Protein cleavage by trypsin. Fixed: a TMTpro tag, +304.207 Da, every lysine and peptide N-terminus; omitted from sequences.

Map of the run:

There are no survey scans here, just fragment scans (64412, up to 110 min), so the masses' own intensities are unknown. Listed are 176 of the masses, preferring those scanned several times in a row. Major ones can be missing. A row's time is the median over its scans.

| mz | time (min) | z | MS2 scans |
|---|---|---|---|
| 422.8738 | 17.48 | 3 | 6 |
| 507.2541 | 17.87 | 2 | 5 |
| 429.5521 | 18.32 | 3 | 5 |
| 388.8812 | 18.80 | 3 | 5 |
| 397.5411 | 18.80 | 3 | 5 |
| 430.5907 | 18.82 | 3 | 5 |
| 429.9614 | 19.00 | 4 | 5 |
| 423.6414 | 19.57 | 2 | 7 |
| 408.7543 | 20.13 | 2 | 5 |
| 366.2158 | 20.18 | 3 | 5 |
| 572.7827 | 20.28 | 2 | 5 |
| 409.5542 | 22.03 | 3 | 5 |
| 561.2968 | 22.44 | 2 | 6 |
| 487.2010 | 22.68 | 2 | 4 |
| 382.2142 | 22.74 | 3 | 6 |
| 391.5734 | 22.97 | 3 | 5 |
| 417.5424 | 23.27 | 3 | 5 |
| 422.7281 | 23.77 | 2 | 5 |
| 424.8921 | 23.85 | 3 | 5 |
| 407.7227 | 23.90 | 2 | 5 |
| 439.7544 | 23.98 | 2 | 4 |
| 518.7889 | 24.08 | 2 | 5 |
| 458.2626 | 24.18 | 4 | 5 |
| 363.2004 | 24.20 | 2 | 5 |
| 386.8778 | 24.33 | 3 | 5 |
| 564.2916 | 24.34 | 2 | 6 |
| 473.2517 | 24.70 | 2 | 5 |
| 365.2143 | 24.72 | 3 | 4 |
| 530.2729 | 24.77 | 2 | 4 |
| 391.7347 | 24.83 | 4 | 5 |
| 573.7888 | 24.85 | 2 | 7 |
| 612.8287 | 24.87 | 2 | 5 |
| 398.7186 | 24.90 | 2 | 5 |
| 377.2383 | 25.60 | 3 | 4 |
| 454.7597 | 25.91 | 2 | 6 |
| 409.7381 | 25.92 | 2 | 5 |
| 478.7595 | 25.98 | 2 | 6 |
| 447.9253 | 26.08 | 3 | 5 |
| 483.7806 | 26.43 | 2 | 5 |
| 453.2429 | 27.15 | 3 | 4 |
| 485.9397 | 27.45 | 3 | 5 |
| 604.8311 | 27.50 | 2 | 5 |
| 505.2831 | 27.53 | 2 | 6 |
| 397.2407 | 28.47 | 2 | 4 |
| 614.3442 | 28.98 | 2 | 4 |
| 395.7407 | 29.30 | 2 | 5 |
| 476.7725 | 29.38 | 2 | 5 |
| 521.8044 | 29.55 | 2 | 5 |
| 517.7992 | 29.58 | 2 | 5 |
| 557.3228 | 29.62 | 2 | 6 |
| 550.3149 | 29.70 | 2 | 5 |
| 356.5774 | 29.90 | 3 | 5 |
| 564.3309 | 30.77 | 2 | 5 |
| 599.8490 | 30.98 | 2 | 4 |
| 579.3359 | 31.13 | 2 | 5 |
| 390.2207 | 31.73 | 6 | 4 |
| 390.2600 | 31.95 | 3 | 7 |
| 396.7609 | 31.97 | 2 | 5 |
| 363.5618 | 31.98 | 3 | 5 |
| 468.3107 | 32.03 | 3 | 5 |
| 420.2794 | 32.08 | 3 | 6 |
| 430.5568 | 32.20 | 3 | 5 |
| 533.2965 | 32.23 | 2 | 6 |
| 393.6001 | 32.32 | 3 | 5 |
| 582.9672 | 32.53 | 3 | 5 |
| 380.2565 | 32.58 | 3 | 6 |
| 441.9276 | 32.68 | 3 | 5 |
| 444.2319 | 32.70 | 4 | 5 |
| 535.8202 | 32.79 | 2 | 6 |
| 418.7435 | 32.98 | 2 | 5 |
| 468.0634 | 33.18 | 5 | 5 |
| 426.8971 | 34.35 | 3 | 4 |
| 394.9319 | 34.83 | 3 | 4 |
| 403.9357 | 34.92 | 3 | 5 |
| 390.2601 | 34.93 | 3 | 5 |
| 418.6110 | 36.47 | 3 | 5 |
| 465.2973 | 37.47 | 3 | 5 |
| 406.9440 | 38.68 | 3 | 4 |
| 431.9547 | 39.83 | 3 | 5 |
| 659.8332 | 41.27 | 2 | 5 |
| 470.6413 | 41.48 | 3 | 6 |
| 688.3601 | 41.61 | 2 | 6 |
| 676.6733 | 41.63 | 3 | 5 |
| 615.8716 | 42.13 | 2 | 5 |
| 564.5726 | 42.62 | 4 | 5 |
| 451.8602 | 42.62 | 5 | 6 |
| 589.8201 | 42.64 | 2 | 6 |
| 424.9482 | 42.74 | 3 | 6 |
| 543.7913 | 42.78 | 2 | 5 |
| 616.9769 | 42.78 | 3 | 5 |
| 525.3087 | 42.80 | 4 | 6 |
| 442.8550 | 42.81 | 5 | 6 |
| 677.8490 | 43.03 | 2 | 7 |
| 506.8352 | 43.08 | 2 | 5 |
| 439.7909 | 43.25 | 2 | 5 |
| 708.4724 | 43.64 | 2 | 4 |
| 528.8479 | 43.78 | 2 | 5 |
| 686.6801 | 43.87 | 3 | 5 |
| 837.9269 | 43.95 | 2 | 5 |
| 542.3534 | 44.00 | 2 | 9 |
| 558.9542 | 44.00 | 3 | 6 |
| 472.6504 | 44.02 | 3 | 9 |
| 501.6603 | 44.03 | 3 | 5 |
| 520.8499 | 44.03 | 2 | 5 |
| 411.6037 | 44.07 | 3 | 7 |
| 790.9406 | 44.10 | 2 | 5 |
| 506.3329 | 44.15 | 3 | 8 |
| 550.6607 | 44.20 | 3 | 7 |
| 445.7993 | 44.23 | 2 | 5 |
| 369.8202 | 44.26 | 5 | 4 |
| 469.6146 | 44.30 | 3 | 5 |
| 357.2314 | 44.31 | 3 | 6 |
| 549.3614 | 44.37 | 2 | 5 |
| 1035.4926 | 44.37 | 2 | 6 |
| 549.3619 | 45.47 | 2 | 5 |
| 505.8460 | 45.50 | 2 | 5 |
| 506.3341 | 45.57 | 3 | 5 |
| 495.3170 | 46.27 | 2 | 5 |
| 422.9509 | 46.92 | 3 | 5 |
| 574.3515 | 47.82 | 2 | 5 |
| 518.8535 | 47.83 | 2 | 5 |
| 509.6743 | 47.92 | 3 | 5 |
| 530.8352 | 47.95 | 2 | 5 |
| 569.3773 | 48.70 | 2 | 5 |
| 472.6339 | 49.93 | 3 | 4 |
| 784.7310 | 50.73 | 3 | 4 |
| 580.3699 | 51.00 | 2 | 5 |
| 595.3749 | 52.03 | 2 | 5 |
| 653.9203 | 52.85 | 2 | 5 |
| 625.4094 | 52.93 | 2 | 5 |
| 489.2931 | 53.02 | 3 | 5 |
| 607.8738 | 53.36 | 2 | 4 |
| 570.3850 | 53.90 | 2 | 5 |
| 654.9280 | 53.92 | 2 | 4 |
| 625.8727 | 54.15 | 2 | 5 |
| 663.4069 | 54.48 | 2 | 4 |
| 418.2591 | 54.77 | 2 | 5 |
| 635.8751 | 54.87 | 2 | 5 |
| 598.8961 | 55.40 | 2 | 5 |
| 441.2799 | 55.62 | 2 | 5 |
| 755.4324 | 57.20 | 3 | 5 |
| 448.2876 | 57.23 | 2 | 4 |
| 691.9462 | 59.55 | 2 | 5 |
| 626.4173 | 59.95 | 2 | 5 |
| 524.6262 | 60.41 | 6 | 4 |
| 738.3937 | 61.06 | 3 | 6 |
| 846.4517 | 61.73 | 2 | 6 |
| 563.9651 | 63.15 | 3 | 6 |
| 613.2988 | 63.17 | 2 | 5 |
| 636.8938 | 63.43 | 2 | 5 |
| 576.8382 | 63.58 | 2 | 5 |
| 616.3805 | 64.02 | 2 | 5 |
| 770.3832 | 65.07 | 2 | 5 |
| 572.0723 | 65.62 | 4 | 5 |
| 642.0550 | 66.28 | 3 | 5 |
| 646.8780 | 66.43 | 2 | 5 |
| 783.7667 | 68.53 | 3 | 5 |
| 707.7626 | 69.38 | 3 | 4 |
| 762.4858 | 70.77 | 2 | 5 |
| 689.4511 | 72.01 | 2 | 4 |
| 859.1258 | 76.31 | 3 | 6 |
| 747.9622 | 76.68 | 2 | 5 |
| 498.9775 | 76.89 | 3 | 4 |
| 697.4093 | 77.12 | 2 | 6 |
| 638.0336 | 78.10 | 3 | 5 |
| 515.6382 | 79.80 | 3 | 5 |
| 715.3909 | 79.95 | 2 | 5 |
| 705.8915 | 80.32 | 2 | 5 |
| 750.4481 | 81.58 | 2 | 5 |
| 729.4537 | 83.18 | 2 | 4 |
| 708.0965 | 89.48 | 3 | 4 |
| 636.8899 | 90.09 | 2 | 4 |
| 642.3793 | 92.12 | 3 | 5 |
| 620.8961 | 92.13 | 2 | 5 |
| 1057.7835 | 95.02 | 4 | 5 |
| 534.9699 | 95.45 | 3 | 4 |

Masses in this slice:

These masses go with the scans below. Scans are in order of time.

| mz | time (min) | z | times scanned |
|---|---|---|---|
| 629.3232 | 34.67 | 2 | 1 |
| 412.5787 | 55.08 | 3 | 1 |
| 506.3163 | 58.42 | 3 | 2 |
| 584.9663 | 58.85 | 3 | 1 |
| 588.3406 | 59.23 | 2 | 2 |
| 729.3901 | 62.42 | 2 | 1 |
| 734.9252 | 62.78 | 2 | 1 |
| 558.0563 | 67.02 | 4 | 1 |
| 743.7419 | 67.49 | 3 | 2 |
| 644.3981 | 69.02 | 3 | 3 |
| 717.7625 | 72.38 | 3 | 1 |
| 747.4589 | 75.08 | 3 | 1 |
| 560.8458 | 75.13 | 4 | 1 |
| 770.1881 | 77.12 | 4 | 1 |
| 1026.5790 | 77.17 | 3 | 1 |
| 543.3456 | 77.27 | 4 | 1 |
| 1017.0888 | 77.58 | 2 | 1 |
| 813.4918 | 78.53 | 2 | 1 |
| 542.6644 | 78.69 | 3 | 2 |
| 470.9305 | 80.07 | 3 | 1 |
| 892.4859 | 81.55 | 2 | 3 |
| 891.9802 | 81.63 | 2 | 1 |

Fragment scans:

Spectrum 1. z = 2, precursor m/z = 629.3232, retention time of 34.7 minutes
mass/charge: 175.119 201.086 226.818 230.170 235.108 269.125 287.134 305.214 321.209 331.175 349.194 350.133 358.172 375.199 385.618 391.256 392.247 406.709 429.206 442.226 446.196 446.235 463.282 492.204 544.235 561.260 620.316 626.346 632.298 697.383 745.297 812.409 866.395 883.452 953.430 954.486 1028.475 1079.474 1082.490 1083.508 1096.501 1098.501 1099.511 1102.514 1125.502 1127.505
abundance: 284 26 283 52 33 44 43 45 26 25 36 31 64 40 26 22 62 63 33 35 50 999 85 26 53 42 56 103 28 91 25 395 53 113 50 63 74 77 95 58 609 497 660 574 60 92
Match: SAYAN[Deamidated]AAER
Chance of being right: 99%
Marked peaks:
175.119,y1
201.086,internal AE
235.108,internal AY
287.134,y2-17
305.214,tag ion
350.133,internal YAN[Deamidated]
358.172,y3-17
375.199,y3
392.247,b1
429.206,y4-17
446.235,y4
463.282,b2
544.235,y5-17
561.260,y5
620.316,parent-18^2
626.346,b3
632.298,y6
697.383,b4
812.409,b5
866.395,y8
883.452,b6
954.486,b7

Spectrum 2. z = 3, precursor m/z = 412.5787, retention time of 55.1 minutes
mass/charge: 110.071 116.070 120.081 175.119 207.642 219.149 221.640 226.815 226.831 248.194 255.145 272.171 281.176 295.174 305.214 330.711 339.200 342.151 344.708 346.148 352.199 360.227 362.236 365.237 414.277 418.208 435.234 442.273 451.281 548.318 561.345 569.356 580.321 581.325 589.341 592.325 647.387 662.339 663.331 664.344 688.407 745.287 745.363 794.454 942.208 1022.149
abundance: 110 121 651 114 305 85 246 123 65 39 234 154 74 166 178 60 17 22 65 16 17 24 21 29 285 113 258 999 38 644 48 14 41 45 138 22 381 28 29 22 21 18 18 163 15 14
Match: HFVIYPR
Chance of being right: 99%
Marked peaks:
110.071,imm(H)
120.081,imm(F)
175.119,y1
221.640,b1^2
255.145,y2-17
272.171,y2
295.174,b2^2
305.214,tag ion
344.708,b3^2
360.227,internal FVI
414.277,a1
418.208,y3-17
435.234,y3
442.273,b1
548.318,y4
561.345,a2
589.341,b2
647.387,y5
688.407,b3
794.454,y6

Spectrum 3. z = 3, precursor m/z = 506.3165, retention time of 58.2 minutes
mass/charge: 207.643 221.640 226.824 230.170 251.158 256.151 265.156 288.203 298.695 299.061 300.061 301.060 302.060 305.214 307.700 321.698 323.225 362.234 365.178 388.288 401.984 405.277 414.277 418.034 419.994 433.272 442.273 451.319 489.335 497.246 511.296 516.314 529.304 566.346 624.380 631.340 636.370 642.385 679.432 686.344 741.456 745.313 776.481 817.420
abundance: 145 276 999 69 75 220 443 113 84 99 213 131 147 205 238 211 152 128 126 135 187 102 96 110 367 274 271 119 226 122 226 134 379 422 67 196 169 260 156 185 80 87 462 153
Match: HSLVPLKD
Chance of being right: 99%
Marked peaks:
221.640,b1^2
256.151,b2-18^2
265.156,b2^2
305.214,tag ion
321.698,b3^2
414.277,a1
442.273,b1
511.296,b2-18
529.304,b2
566.346,y2
624.380,b3-18
642.385,b3
679.432,y3
741.456,b4
776.481,y4

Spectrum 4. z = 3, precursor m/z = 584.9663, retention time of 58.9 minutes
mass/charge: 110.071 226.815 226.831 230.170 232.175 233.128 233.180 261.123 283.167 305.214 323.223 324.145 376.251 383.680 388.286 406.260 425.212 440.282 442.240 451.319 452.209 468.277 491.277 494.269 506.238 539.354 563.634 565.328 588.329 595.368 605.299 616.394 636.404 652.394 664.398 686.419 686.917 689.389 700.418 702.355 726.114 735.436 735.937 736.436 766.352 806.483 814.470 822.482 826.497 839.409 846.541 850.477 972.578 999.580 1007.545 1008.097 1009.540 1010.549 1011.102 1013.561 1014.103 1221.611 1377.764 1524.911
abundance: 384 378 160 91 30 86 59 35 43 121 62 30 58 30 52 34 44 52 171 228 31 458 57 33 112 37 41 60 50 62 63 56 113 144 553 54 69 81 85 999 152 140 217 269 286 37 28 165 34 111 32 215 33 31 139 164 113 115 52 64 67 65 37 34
Match: YPVWHPYPSM[Oxidation]R
Chance of being right: 99%
Marked peaks:
110.071,imm(H)
305.214,tag ion
383.680,y6^2
440.282,a1
442.240,y4-64
452.209,y7^2
468.277,b1
494.269,b5^2
506.238,y4
563.634,parent-64^3
565.328,b2
605.299,y5-64
636.404,a3
664.398,b3
702.355,y6-64
766.352,y6
822.482,a4
839.409,y7-64
850.477,b4
1221.611,y10-64

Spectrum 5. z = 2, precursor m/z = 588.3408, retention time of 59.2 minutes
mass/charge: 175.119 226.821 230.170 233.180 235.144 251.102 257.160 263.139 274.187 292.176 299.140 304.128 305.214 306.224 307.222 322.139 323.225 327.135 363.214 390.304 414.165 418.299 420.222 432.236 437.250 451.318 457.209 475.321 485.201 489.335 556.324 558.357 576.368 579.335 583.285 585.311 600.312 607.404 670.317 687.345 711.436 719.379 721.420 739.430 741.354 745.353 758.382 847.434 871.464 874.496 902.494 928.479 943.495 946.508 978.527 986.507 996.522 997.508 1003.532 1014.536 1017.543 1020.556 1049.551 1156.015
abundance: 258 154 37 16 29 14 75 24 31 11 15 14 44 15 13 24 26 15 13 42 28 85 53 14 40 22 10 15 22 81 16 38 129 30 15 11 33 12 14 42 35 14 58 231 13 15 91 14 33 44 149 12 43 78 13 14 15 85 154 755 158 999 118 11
Match: LASYYVR
Chance of being right: 99%
Marked peaks:
175.119,y1
257.160,y2-17
274.187,y2
304.128,internal ASY-18
305.214,tag ion
322.139,internal ASY
390.304,a1
414.165,internal SYY
418.299,b1
420.222,y3-17
437.250,y3
485.201,internal ASYY
489.335,b2
558.357,b3-18
576.368,b3
579.335,parent-18^2
583.285,y4-17
600.312,y4
670.317,y5-17
687.345,y5
711.436,a4
721.420,b4-18
739.430,b4
741.354,y6-17
758.382,y6
874.496,a5
902.494,b5

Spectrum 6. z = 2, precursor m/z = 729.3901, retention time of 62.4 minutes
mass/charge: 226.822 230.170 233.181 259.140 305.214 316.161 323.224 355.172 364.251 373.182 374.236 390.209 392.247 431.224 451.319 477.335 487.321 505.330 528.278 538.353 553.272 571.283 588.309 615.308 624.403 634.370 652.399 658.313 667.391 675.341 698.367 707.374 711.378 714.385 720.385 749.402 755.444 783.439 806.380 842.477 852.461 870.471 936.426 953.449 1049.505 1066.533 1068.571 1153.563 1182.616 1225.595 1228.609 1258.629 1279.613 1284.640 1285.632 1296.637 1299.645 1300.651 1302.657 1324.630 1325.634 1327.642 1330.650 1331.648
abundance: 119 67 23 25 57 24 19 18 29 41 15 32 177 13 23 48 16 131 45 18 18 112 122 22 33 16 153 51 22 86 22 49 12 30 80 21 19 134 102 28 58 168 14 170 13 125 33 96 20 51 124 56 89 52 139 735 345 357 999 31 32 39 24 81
Match: SIFMSPTGGTR
Chance of being right: 99%
Marked peaks:
259.140,y2-17
305.214,tag ion
316.161,y3-17
364.251,a1
373.182,y4-17
390.209,y4
392.247,b1
477.335,a2
487.321,b2-18
505.330,b2
571.283,y6-17
588.309,y6
624.403,a3
652.399,b3
658.313,y7-17
675.341,y7
720.385,parent-18^2
755.444,a4
783.439,b4
806.380,y8
842.477,a5
852.461,b5-18
870.471,b5
936.426,y9-17
953.449,y9
1049.505,y10-17
1066.533,y10
1068.571,b7
1182.616,b9

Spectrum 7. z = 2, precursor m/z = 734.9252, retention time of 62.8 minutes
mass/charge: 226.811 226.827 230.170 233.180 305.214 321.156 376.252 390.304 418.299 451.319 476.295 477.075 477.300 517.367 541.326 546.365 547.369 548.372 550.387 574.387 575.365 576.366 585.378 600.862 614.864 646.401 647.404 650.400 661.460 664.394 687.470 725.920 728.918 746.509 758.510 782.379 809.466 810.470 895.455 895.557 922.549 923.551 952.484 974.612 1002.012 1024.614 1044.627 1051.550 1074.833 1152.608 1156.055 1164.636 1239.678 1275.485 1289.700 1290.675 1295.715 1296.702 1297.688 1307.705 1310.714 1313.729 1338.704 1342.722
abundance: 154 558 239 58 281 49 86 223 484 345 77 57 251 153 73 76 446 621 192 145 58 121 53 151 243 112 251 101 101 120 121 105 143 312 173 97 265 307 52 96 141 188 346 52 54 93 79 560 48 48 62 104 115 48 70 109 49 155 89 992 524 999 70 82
Match: IVGLASTQGYR
Chance of being right: 85%
Marked peaks:
305.214,tag ion
321.156,y2-17
390.304,a1
418.299,b1
517.367,b2
574.387,b3
687.470,b4
725.920,parent-18^2
758.510,b5
782.379,y7
895.455,y8
952.484,y9
1051.550,y10

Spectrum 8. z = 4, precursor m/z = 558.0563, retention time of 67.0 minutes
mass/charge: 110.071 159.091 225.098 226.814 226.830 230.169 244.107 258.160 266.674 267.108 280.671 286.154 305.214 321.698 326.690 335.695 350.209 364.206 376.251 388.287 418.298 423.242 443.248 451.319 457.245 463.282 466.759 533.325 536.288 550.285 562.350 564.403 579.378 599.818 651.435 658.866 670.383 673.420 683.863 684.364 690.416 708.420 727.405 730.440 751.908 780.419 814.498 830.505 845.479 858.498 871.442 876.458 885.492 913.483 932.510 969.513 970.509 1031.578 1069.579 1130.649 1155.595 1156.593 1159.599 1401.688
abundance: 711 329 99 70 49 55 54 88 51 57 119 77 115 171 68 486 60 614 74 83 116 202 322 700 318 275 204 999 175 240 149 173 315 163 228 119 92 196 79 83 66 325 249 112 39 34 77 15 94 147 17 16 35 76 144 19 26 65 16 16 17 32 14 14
Match: LDHGWWVVSHEQK
Chance of being right: 99%
Marked peaks:
110.071,imm(H)
159.091,imm(W)
225.098,internal SH
244.107,internal GW
258.160,internal WV-28
267.108,internal HE
286.154,internal WV
305.214,tag ion
326.690,b3-18^2
335.695,b3^2
364.206,b4^2
418.298,b1
423.242,y4^2
451.319,y1
457.245,b5^2
466.759,y5^2
533.325,b2
550.285,b6^2
562.350,y2-17
579.378,y2
599.818,b7^2
658.866,y8^2
670.383,b3
683.863,b9-18^2
684.364,b9-18^2+i
690.416,y3-18
708.420,y3
727.405,b4
751.908,y9^2
780.419,y10^2
845.479,y4
885.492,a5
913.483,b5
932.510,y5
1031.578,y6
1130.649,y7
Probably mixed in: ASPLGQYSLK (3+, m/z 558.00): b2 463.282, y2 564.403, y3 651.435, b4 673.420, b5 730.440, y4 814.498, b6 858.498

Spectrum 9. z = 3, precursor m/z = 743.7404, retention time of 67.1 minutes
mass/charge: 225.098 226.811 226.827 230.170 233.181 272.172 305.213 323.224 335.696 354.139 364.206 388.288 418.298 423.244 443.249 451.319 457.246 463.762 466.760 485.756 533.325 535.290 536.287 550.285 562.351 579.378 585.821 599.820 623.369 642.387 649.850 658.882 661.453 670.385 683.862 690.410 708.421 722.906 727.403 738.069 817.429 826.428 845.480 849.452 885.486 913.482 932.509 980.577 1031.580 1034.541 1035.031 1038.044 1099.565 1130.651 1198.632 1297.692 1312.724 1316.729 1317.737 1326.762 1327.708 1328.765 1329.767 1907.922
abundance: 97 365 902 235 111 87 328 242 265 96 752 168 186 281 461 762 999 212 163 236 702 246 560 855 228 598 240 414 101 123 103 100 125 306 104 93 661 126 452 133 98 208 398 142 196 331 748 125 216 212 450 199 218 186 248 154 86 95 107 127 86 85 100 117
The same neutral mass as scan 8, in a different charge state and at about the same time. The peaks in common include scan 8's y2, y3, y4, y4^2, y5, y5^2, y6 and y7.
Match: LDHGWWVVSHEQK
Chance of being right: 99%
Marked peaks:
225.098,internal SH
305.213,tag ion
335.696,b3^2
354.139,internal SHE
364.206,b4^2
418.298,b1
423.244,y4^2
451.319,y1
457.246,b5^2
466.760,y5^2
533.325,b2
550.285,b6^2
562.351,y2-17
579.378,y2
599.820,b7^2
642.387,a3
670.385,b3
683.862,b9-18^2
690.410,y3-18
708.421,y3
727.403,b4
738.069,parent-17^3
845.480,y4
885.486,a5
913.482,b5
932.509,y5
1031.580,y6
1099.565,b6
1130.651,y7
1198.632,b7
1297.692,b8
1316.729,y8
1317.737,y8+i

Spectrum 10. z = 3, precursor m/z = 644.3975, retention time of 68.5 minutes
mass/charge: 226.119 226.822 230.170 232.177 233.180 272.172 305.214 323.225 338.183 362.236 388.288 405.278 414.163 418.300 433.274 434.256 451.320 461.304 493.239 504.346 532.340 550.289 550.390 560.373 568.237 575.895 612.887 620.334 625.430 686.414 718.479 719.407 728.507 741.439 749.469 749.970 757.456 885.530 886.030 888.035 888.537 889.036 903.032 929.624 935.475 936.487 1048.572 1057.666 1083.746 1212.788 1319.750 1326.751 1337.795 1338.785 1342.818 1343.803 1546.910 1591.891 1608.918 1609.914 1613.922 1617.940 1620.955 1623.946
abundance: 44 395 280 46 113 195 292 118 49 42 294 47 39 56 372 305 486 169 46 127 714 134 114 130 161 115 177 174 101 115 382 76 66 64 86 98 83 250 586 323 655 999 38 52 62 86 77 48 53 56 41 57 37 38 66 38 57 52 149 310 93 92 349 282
Match: EWVESLKK
Chance of being right: 90%
Marked peaks:
305.214,tag ion
434.256,b1
451.320,y1
620.334,b2
719.407,b3
749.469,y7^2
749.970,y7^2+i
935.475,b5
1048.572,b6
1083.746,y4
1212.788,y5

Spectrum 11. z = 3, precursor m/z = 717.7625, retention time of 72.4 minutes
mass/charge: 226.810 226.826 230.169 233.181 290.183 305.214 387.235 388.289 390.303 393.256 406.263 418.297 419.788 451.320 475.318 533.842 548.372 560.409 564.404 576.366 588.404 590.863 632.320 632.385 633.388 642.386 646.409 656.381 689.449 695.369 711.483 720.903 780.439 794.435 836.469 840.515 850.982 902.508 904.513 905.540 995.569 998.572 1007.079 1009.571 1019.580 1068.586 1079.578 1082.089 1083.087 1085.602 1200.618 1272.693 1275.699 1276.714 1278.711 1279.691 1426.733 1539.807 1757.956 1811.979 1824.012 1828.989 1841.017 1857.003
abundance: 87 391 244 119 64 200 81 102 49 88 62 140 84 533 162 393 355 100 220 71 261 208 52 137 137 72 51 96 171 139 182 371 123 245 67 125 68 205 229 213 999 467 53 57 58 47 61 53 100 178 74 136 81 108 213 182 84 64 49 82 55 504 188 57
Match: TKIDNMEFLK
Chance of being right: 99%
Marked peaks:
305.214,tag ion
406.263,b1
419.788,b2^2
451.320,y1
533.842,b4^2
564.404,y2
590.863,b5^2
656.381,b6^2
720.903,b7^2
794.435,b8^2
840.515,y4
850.982,b9^2
1085.602,y6
1200.618,y7

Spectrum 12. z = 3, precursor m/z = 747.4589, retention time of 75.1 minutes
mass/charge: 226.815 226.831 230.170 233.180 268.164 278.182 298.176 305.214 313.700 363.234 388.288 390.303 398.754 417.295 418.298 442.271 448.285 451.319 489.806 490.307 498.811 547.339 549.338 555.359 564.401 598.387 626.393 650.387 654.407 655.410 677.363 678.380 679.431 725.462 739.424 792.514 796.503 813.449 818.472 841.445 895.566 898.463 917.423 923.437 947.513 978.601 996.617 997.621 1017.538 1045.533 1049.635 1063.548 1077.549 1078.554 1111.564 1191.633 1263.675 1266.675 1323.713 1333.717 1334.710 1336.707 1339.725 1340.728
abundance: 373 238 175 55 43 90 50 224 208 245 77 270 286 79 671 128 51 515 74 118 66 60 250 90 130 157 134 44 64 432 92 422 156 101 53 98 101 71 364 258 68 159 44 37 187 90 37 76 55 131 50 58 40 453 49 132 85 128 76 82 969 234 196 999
Match: HLAVAVTPVAGQLDLK
Chance of being right: 99%
Marked peaks:
268.164,internal PVA
278.182,b2^2
298.176,internal VTP
305.214,tag ion
313.700,b3^2
363.234,b4^2
398.754,b5^2
442.271,b1
448.285,b6^2
451.319,y1
489.806,b7-18^2
498.811,b7^2
547.339,b8^2
555.359,b2
564.401,y2
626.393,b3
679.431,y3
725.462,b4
792.514,y4
796.503,b5
895.566,b6
978.601,b7-18
996.617,b7
Probably mixed in: IMEYGFK (2+, m/z 748.43): b2 549.338, y2 598.387, y3 655.410, b3 678.380, y4 818.472, b4 841.445, b5 898.463, y5 947.513, b6 1045.533, y6 1078.554

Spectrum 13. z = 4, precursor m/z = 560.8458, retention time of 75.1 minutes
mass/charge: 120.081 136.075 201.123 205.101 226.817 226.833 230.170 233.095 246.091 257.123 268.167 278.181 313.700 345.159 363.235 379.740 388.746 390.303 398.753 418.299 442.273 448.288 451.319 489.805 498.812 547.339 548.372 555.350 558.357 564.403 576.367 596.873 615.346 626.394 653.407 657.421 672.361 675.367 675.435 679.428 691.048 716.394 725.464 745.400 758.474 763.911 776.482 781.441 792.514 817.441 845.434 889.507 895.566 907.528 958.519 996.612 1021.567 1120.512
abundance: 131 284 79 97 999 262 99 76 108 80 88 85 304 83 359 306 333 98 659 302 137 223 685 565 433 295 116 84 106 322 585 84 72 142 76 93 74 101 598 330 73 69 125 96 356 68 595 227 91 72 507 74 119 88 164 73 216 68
The same neutral mass as scan 12, in a different charge state and at about the same time. Recurring here: that scan's b6^2, b7, b7^2, b8^2, y1, y2, y3 and y4.
Match: HLAVAVTPVAGQLDLK
Chance of being right: 99%
Marked peaks:
257.123,internal AGQ
268.167,internal PVA
278.181,b2^2
313.700,b3^2
363.235,b4^2
398.753,b5^2
442.273,b1
448.288,b6^2
451.319,y1
489.805,b7-18^2
498.812,b7^2
547.339,b8^2
564.403,y2
596.873,b9^2
626.394,b3
679.428,y3
725.464,b4
792.514,y4
895.566,b6
996.612,b7

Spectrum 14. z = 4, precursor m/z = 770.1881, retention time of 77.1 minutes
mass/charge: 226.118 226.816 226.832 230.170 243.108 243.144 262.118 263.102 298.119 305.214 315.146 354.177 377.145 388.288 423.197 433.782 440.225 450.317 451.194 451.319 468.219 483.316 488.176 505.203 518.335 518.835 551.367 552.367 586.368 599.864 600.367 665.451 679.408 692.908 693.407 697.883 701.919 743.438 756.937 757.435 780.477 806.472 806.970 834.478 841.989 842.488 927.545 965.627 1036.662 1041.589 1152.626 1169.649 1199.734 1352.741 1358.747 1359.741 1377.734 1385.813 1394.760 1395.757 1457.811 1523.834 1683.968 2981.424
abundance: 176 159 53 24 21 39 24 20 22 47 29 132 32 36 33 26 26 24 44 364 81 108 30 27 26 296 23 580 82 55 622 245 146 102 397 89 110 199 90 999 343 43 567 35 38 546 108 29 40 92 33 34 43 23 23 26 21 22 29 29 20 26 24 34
Match: EKVAYWQVAPQQNFDLTK
Chance of being right: 99%
Marked peaks:
226.118,internal PQ
243.108,internal QN
262.118,internal NF
263.102,internal FD
305.214,tag ion
315.146,internal WQ
354.177,internal PQQ
377.145,internal NFD
433.782,b2^2
451.319,y1
468.219,internal PQQN
483.316,b3^2
505.203,internal QNFD
518.835,b4^2
552.367,y2
600.367,b5^2
665.451,y3
693.407,b6^2
697.883,y9^2
757.435,b7^2
780.477,y4
806.970,b8^2
842.488,b9^2
927.545,y5
965.627,b3
1036.662,b4
1041.589,y6
1152.626,y7-17
1169.649,y7
1199.734,b5
1377.734,y9-17
1385.813,b6
1394.760,y9
1395.757,y9+i
1683.968,b9

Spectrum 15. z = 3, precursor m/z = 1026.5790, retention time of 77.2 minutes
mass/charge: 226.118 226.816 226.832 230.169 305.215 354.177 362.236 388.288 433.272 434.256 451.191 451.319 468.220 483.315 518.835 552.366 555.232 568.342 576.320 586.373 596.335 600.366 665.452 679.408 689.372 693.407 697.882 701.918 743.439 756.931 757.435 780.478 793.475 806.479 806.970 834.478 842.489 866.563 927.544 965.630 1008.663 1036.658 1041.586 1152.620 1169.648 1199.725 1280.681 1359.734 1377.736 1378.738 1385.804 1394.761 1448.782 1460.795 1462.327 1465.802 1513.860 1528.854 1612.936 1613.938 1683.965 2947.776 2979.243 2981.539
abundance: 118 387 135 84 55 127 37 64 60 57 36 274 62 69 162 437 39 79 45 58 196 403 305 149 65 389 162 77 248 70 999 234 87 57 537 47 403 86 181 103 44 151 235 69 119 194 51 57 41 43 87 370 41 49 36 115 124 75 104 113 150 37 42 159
Same neutral mass as scan 14, in a different charge state and at about the same time. The peaks in common include scan 14's y2, y3, y4, y5, y6, y7, y9 and y9^2.
Match: EKVAYWQVAPQQNFDLTK
Chance of being right: 99%
Marked peaks:
226.118,internal PQ
305.215,tag ion
354.177,internal PQQ
434.256,b1
451.319,y1
468.220,internal PQQN
483.315,b3^2
518.835,b4^2
552.366,y2
576.320,y7-18^2
600.366,b5^2
665.452,y3
689.372,y9-17^2
693.407,b6^2
697.882,y9^2
757.435,b7^2
780.478,y4
806.970,b8^2
842.489,b9^2
866.563,b2
927.544,y5
965.630,b3
1008.663,a4
1036.658,b4
1041.586,y6
1152.620,y7-17
1169.648,y7
1199.725,b5
1280.681,y8-17
1377.736,y9-17
1378.738,y9-17+i
1385.804,b6
1394.761,y9
1448.782,y10-17
1465.802,y10
1513.860,b7
1612.936,b8
1613.938,b8+i
1683.965,b9

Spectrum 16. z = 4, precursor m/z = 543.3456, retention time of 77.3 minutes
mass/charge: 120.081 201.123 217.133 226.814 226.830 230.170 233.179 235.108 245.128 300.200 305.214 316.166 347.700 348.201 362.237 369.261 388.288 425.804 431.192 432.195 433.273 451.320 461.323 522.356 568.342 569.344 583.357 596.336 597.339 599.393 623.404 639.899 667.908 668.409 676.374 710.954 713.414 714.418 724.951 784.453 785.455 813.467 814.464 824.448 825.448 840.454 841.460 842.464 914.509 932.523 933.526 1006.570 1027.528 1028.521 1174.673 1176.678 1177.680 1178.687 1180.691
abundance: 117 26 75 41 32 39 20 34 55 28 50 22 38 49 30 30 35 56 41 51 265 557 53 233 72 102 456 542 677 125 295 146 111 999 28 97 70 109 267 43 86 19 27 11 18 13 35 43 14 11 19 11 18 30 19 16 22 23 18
Match: KIAEDLGLVTAK
Chance of being right: 99%
Marked peaks:
201.123,internal VT
305.214,tag ion
369.261,b1^2
425.804,b2^2
451.320,y1
461.323,b3^2
522.356,y2
583.357,b5^2
623.404,y3
639.899,b6^2
668.409,b7^2
724.951,b8^2
Probably mixed in: GAYPFADFK (3+, m/z 541.97): b2 433.273, b3 596.336, y3 713.414, y4 784.453, b5 840.454

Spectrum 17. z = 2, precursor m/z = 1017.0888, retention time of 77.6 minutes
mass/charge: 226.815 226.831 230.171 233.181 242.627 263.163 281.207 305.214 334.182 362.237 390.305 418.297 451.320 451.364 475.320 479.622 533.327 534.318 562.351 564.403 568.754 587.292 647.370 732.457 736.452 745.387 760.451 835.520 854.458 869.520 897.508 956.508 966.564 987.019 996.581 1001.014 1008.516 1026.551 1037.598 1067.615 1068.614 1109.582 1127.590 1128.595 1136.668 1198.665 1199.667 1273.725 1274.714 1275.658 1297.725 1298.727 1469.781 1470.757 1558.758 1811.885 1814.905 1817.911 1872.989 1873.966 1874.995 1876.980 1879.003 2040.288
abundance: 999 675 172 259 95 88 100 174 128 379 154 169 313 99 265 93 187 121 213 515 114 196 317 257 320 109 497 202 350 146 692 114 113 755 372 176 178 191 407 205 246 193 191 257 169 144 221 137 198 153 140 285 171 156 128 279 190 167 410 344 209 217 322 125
Match: LDNLHVAMVGDLK
Chance of being right: 99%
Marked peaks:
305.214,tag ion
390.305,a1
418.297,b1
451.320,y1
533.327,b2
534.318,b7^2
564.403,y2
647.370,b3
732.457,a4
736.452,y4
760.451,b4
835.520,y5
869.520,a5
897.508,b5
966.564,y6
996.581,b6
1037.598,y7
1067.615,b7
1068.614,b7+i
1136.668,y8
1198.665,b8
1273.725,y9
1297.725,b9
1469.781,b11

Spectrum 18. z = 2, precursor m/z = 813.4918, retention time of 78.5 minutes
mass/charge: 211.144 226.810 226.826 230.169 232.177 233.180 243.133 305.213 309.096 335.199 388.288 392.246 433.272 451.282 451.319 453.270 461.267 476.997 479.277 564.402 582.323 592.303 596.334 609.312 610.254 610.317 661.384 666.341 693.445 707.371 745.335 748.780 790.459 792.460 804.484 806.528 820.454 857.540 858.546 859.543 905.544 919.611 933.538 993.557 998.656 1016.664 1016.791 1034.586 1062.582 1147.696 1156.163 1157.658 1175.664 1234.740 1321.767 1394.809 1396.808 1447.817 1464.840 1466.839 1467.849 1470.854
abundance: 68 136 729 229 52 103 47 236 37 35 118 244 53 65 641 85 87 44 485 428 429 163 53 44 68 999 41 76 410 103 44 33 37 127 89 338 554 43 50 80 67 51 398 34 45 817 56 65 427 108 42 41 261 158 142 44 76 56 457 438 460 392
Match: SSMPIIELK
Chance of being right: 99%
Marked peaks:
211.144,internal PI
243.133,internal IE
305.213,tag ion
392.246,b1
451.282,a2
451.319,y1
453.270,internal PIIE
461.267,b2-18
479.277,b2
564.402,y2
582.323,a3
592.303,b3-18
610.317,b3
693.445,y3
707.371,b4
792.460,a5
804.484,parent-18^2
806.528,y4
820.454,b5
905.544,a6
919.611,y5
933.538,b6
998.656,y6-18
1016.664,y6
1034.586,a7
1062.582,b7
1147.696,y7
1157.658,b8-18
1175.664,b8
1234.740,y8

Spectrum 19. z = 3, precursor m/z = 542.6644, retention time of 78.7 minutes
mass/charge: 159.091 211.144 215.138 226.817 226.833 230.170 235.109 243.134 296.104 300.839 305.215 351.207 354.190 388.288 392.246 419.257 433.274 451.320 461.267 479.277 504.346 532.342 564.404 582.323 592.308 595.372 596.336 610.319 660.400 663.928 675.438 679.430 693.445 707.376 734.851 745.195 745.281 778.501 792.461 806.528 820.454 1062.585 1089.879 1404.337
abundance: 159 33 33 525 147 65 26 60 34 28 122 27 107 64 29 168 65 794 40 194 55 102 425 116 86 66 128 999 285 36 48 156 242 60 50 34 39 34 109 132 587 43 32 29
The same neutral mass as scan 18, at another charge and at about the same time. Shared peaks include scan 18's b3, b4, b5, b7, y1, y2, y3 and y4.
Match: SSMPIIELK
Chance of being right: 99%
Marked peaks:
211.144,internal PI
215.138,internal IE-28
243.134,internal IE
305.215,tag ion
392.246,b1
451.320,y1
461.267,b2-18
479.277,b2
564.404,y2
582.323,a3
592.308,b3-18
610.319,b3
675.438,y3-18
693.445,y3
707.376,b4
792.461,a5
806.528,y4
820.454,b5
1062.585,b7

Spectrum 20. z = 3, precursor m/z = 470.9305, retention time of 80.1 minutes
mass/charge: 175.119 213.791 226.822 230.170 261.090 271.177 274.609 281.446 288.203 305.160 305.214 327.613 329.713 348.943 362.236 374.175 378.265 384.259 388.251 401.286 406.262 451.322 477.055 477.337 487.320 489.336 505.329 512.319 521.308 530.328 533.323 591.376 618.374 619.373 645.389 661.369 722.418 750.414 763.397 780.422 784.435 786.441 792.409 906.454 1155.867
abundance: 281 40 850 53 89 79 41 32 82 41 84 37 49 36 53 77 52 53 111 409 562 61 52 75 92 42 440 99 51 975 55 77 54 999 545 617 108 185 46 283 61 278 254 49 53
Match: TVNMMELIR
Chance of being right: 99%
Marked peaks:
175.119,y1
261.090,internal ME
271.177,y2-17
288.203,y2
305.214,tag ion
374.175,internal MEL
378.265,a1
384.259,y3-17
401.286,y3
406.262,b1
477.337,a2
487.320,b2-18
505.329,b2
512.319,y4-18
530.328,y4
591.376,a3
619.373,b3
661.369,y5
722.418,a4
750.414,b4
792.409,y6
906.454,y7

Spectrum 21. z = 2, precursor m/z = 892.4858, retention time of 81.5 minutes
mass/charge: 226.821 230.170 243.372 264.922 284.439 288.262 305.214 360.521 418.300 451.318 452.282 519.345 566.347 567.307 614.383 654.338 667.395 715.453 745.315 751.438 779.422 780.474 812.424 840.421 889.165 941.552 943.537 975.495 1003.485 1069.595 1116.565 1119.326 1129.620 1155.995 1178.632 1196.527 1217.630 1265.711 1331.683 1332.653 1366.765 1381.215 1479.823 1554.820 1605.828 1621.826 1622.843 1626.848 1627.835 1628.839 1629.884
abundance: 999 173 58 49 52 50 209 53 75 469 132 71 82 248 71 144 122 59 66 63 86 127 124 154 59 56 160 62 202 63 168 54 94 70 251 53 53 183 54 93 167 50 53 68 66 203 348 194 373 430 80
Match: FDSWYLTDK at M+1
Chance of being right: 99%
Marked peaks:
305.214,tag ion
451.318,y1
452.282,b1
566.347,y2
567.307,b2
654.338,b3
667.395,y3
780.474,y4
812.424,a4
840.421,b4
943.537,y5
975.495,a5
1003.485,b5
1116.565,b6
1129.620,y6
1217.630,b7
1331.683,y8
1332.653,b8

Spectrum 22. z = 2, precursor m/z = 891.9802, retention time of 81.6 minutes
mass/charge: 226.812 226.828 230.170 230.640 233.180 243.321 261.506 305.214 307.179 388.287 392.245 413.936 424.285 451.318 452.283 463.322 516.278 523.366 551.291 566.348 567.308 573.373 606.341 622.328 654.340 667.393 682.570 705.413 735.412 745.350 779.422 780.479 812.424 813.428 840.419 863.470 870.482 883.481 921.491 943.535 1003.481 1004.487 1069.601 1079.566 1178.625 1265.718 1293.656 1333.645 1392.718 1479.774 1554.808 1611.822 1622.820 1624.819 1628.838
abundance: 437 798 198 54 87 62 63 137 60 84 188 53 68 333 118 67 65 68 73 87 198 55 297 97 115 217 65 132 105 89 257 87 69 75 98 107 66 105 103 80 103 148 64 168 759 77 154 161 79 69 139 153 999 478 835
Match: FDSWYLTDK
Chance of being right: 99%
Marked peaks:
305.214,tag ion
424.285,a1
451.318,y1
452.283,b1
566.348,y2
567.308,b2
654.340,b3
667.393,y3
780.479,y4
812.424,a4
840.419,b4
943.535,y5
1003.481,b5
Probably mixed in: SVDVGTWIAGVGYR (2+, m/z 892.49): y5 551.291, b3 606.341, y6 622.328, b4 705.413, y7 735.412, y8 921.491, y10 1079.566, y11 1178.625, y12 1293.656, y13 1392.718

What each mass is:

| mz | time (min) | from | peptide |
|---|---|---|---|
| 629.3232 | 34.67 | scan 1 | SAYAN[Deamidated]AAER |
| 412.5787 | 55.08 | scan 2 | HFVIYPR |
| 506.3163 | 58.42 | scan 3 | HSLVPLKD |
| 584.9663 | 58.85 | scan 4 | YPVWHPYPSM[Oxidation]R |
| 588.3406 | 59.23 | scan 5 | LASYYVR |
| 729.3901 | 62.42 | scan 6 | SIFMSPTGGTR |
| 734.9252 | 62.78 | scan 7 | IVGLASTQGYR |
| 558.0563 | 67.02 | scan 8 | LDHGWWVVSHEQK |
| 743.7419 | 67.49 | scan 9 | LDHGWWVVSHEQK |
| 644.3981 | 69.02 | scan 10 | EWVESLKK |
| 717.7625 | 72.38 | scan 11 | TKIDNMEFLK |
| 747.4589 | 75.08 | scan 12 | HLAVAVTPVAGQLDLK |
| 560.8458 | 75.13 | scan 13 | HLAVAVTPVAGQLDLK |
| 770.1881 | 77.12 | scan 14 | EKVAYWQVAPQQNFDLTK |
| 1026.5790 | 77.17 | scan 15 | EKVAYWQVAPQQNFDLTK |
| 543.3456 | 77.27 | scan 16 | KIAEDLGLVTAK |
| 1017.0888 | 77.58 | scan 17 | LDNLHVAMVGDLK |
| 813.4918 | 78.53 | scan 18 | SSMPIIELK |
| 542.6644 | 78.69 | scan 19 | SSMPIIELK |
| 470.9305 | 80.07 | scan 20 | TVNMMELIR |
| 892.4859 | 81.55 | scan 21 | FDSWYLTDK at M+1 |
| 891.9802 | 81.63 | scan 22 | FDSWYLTDK |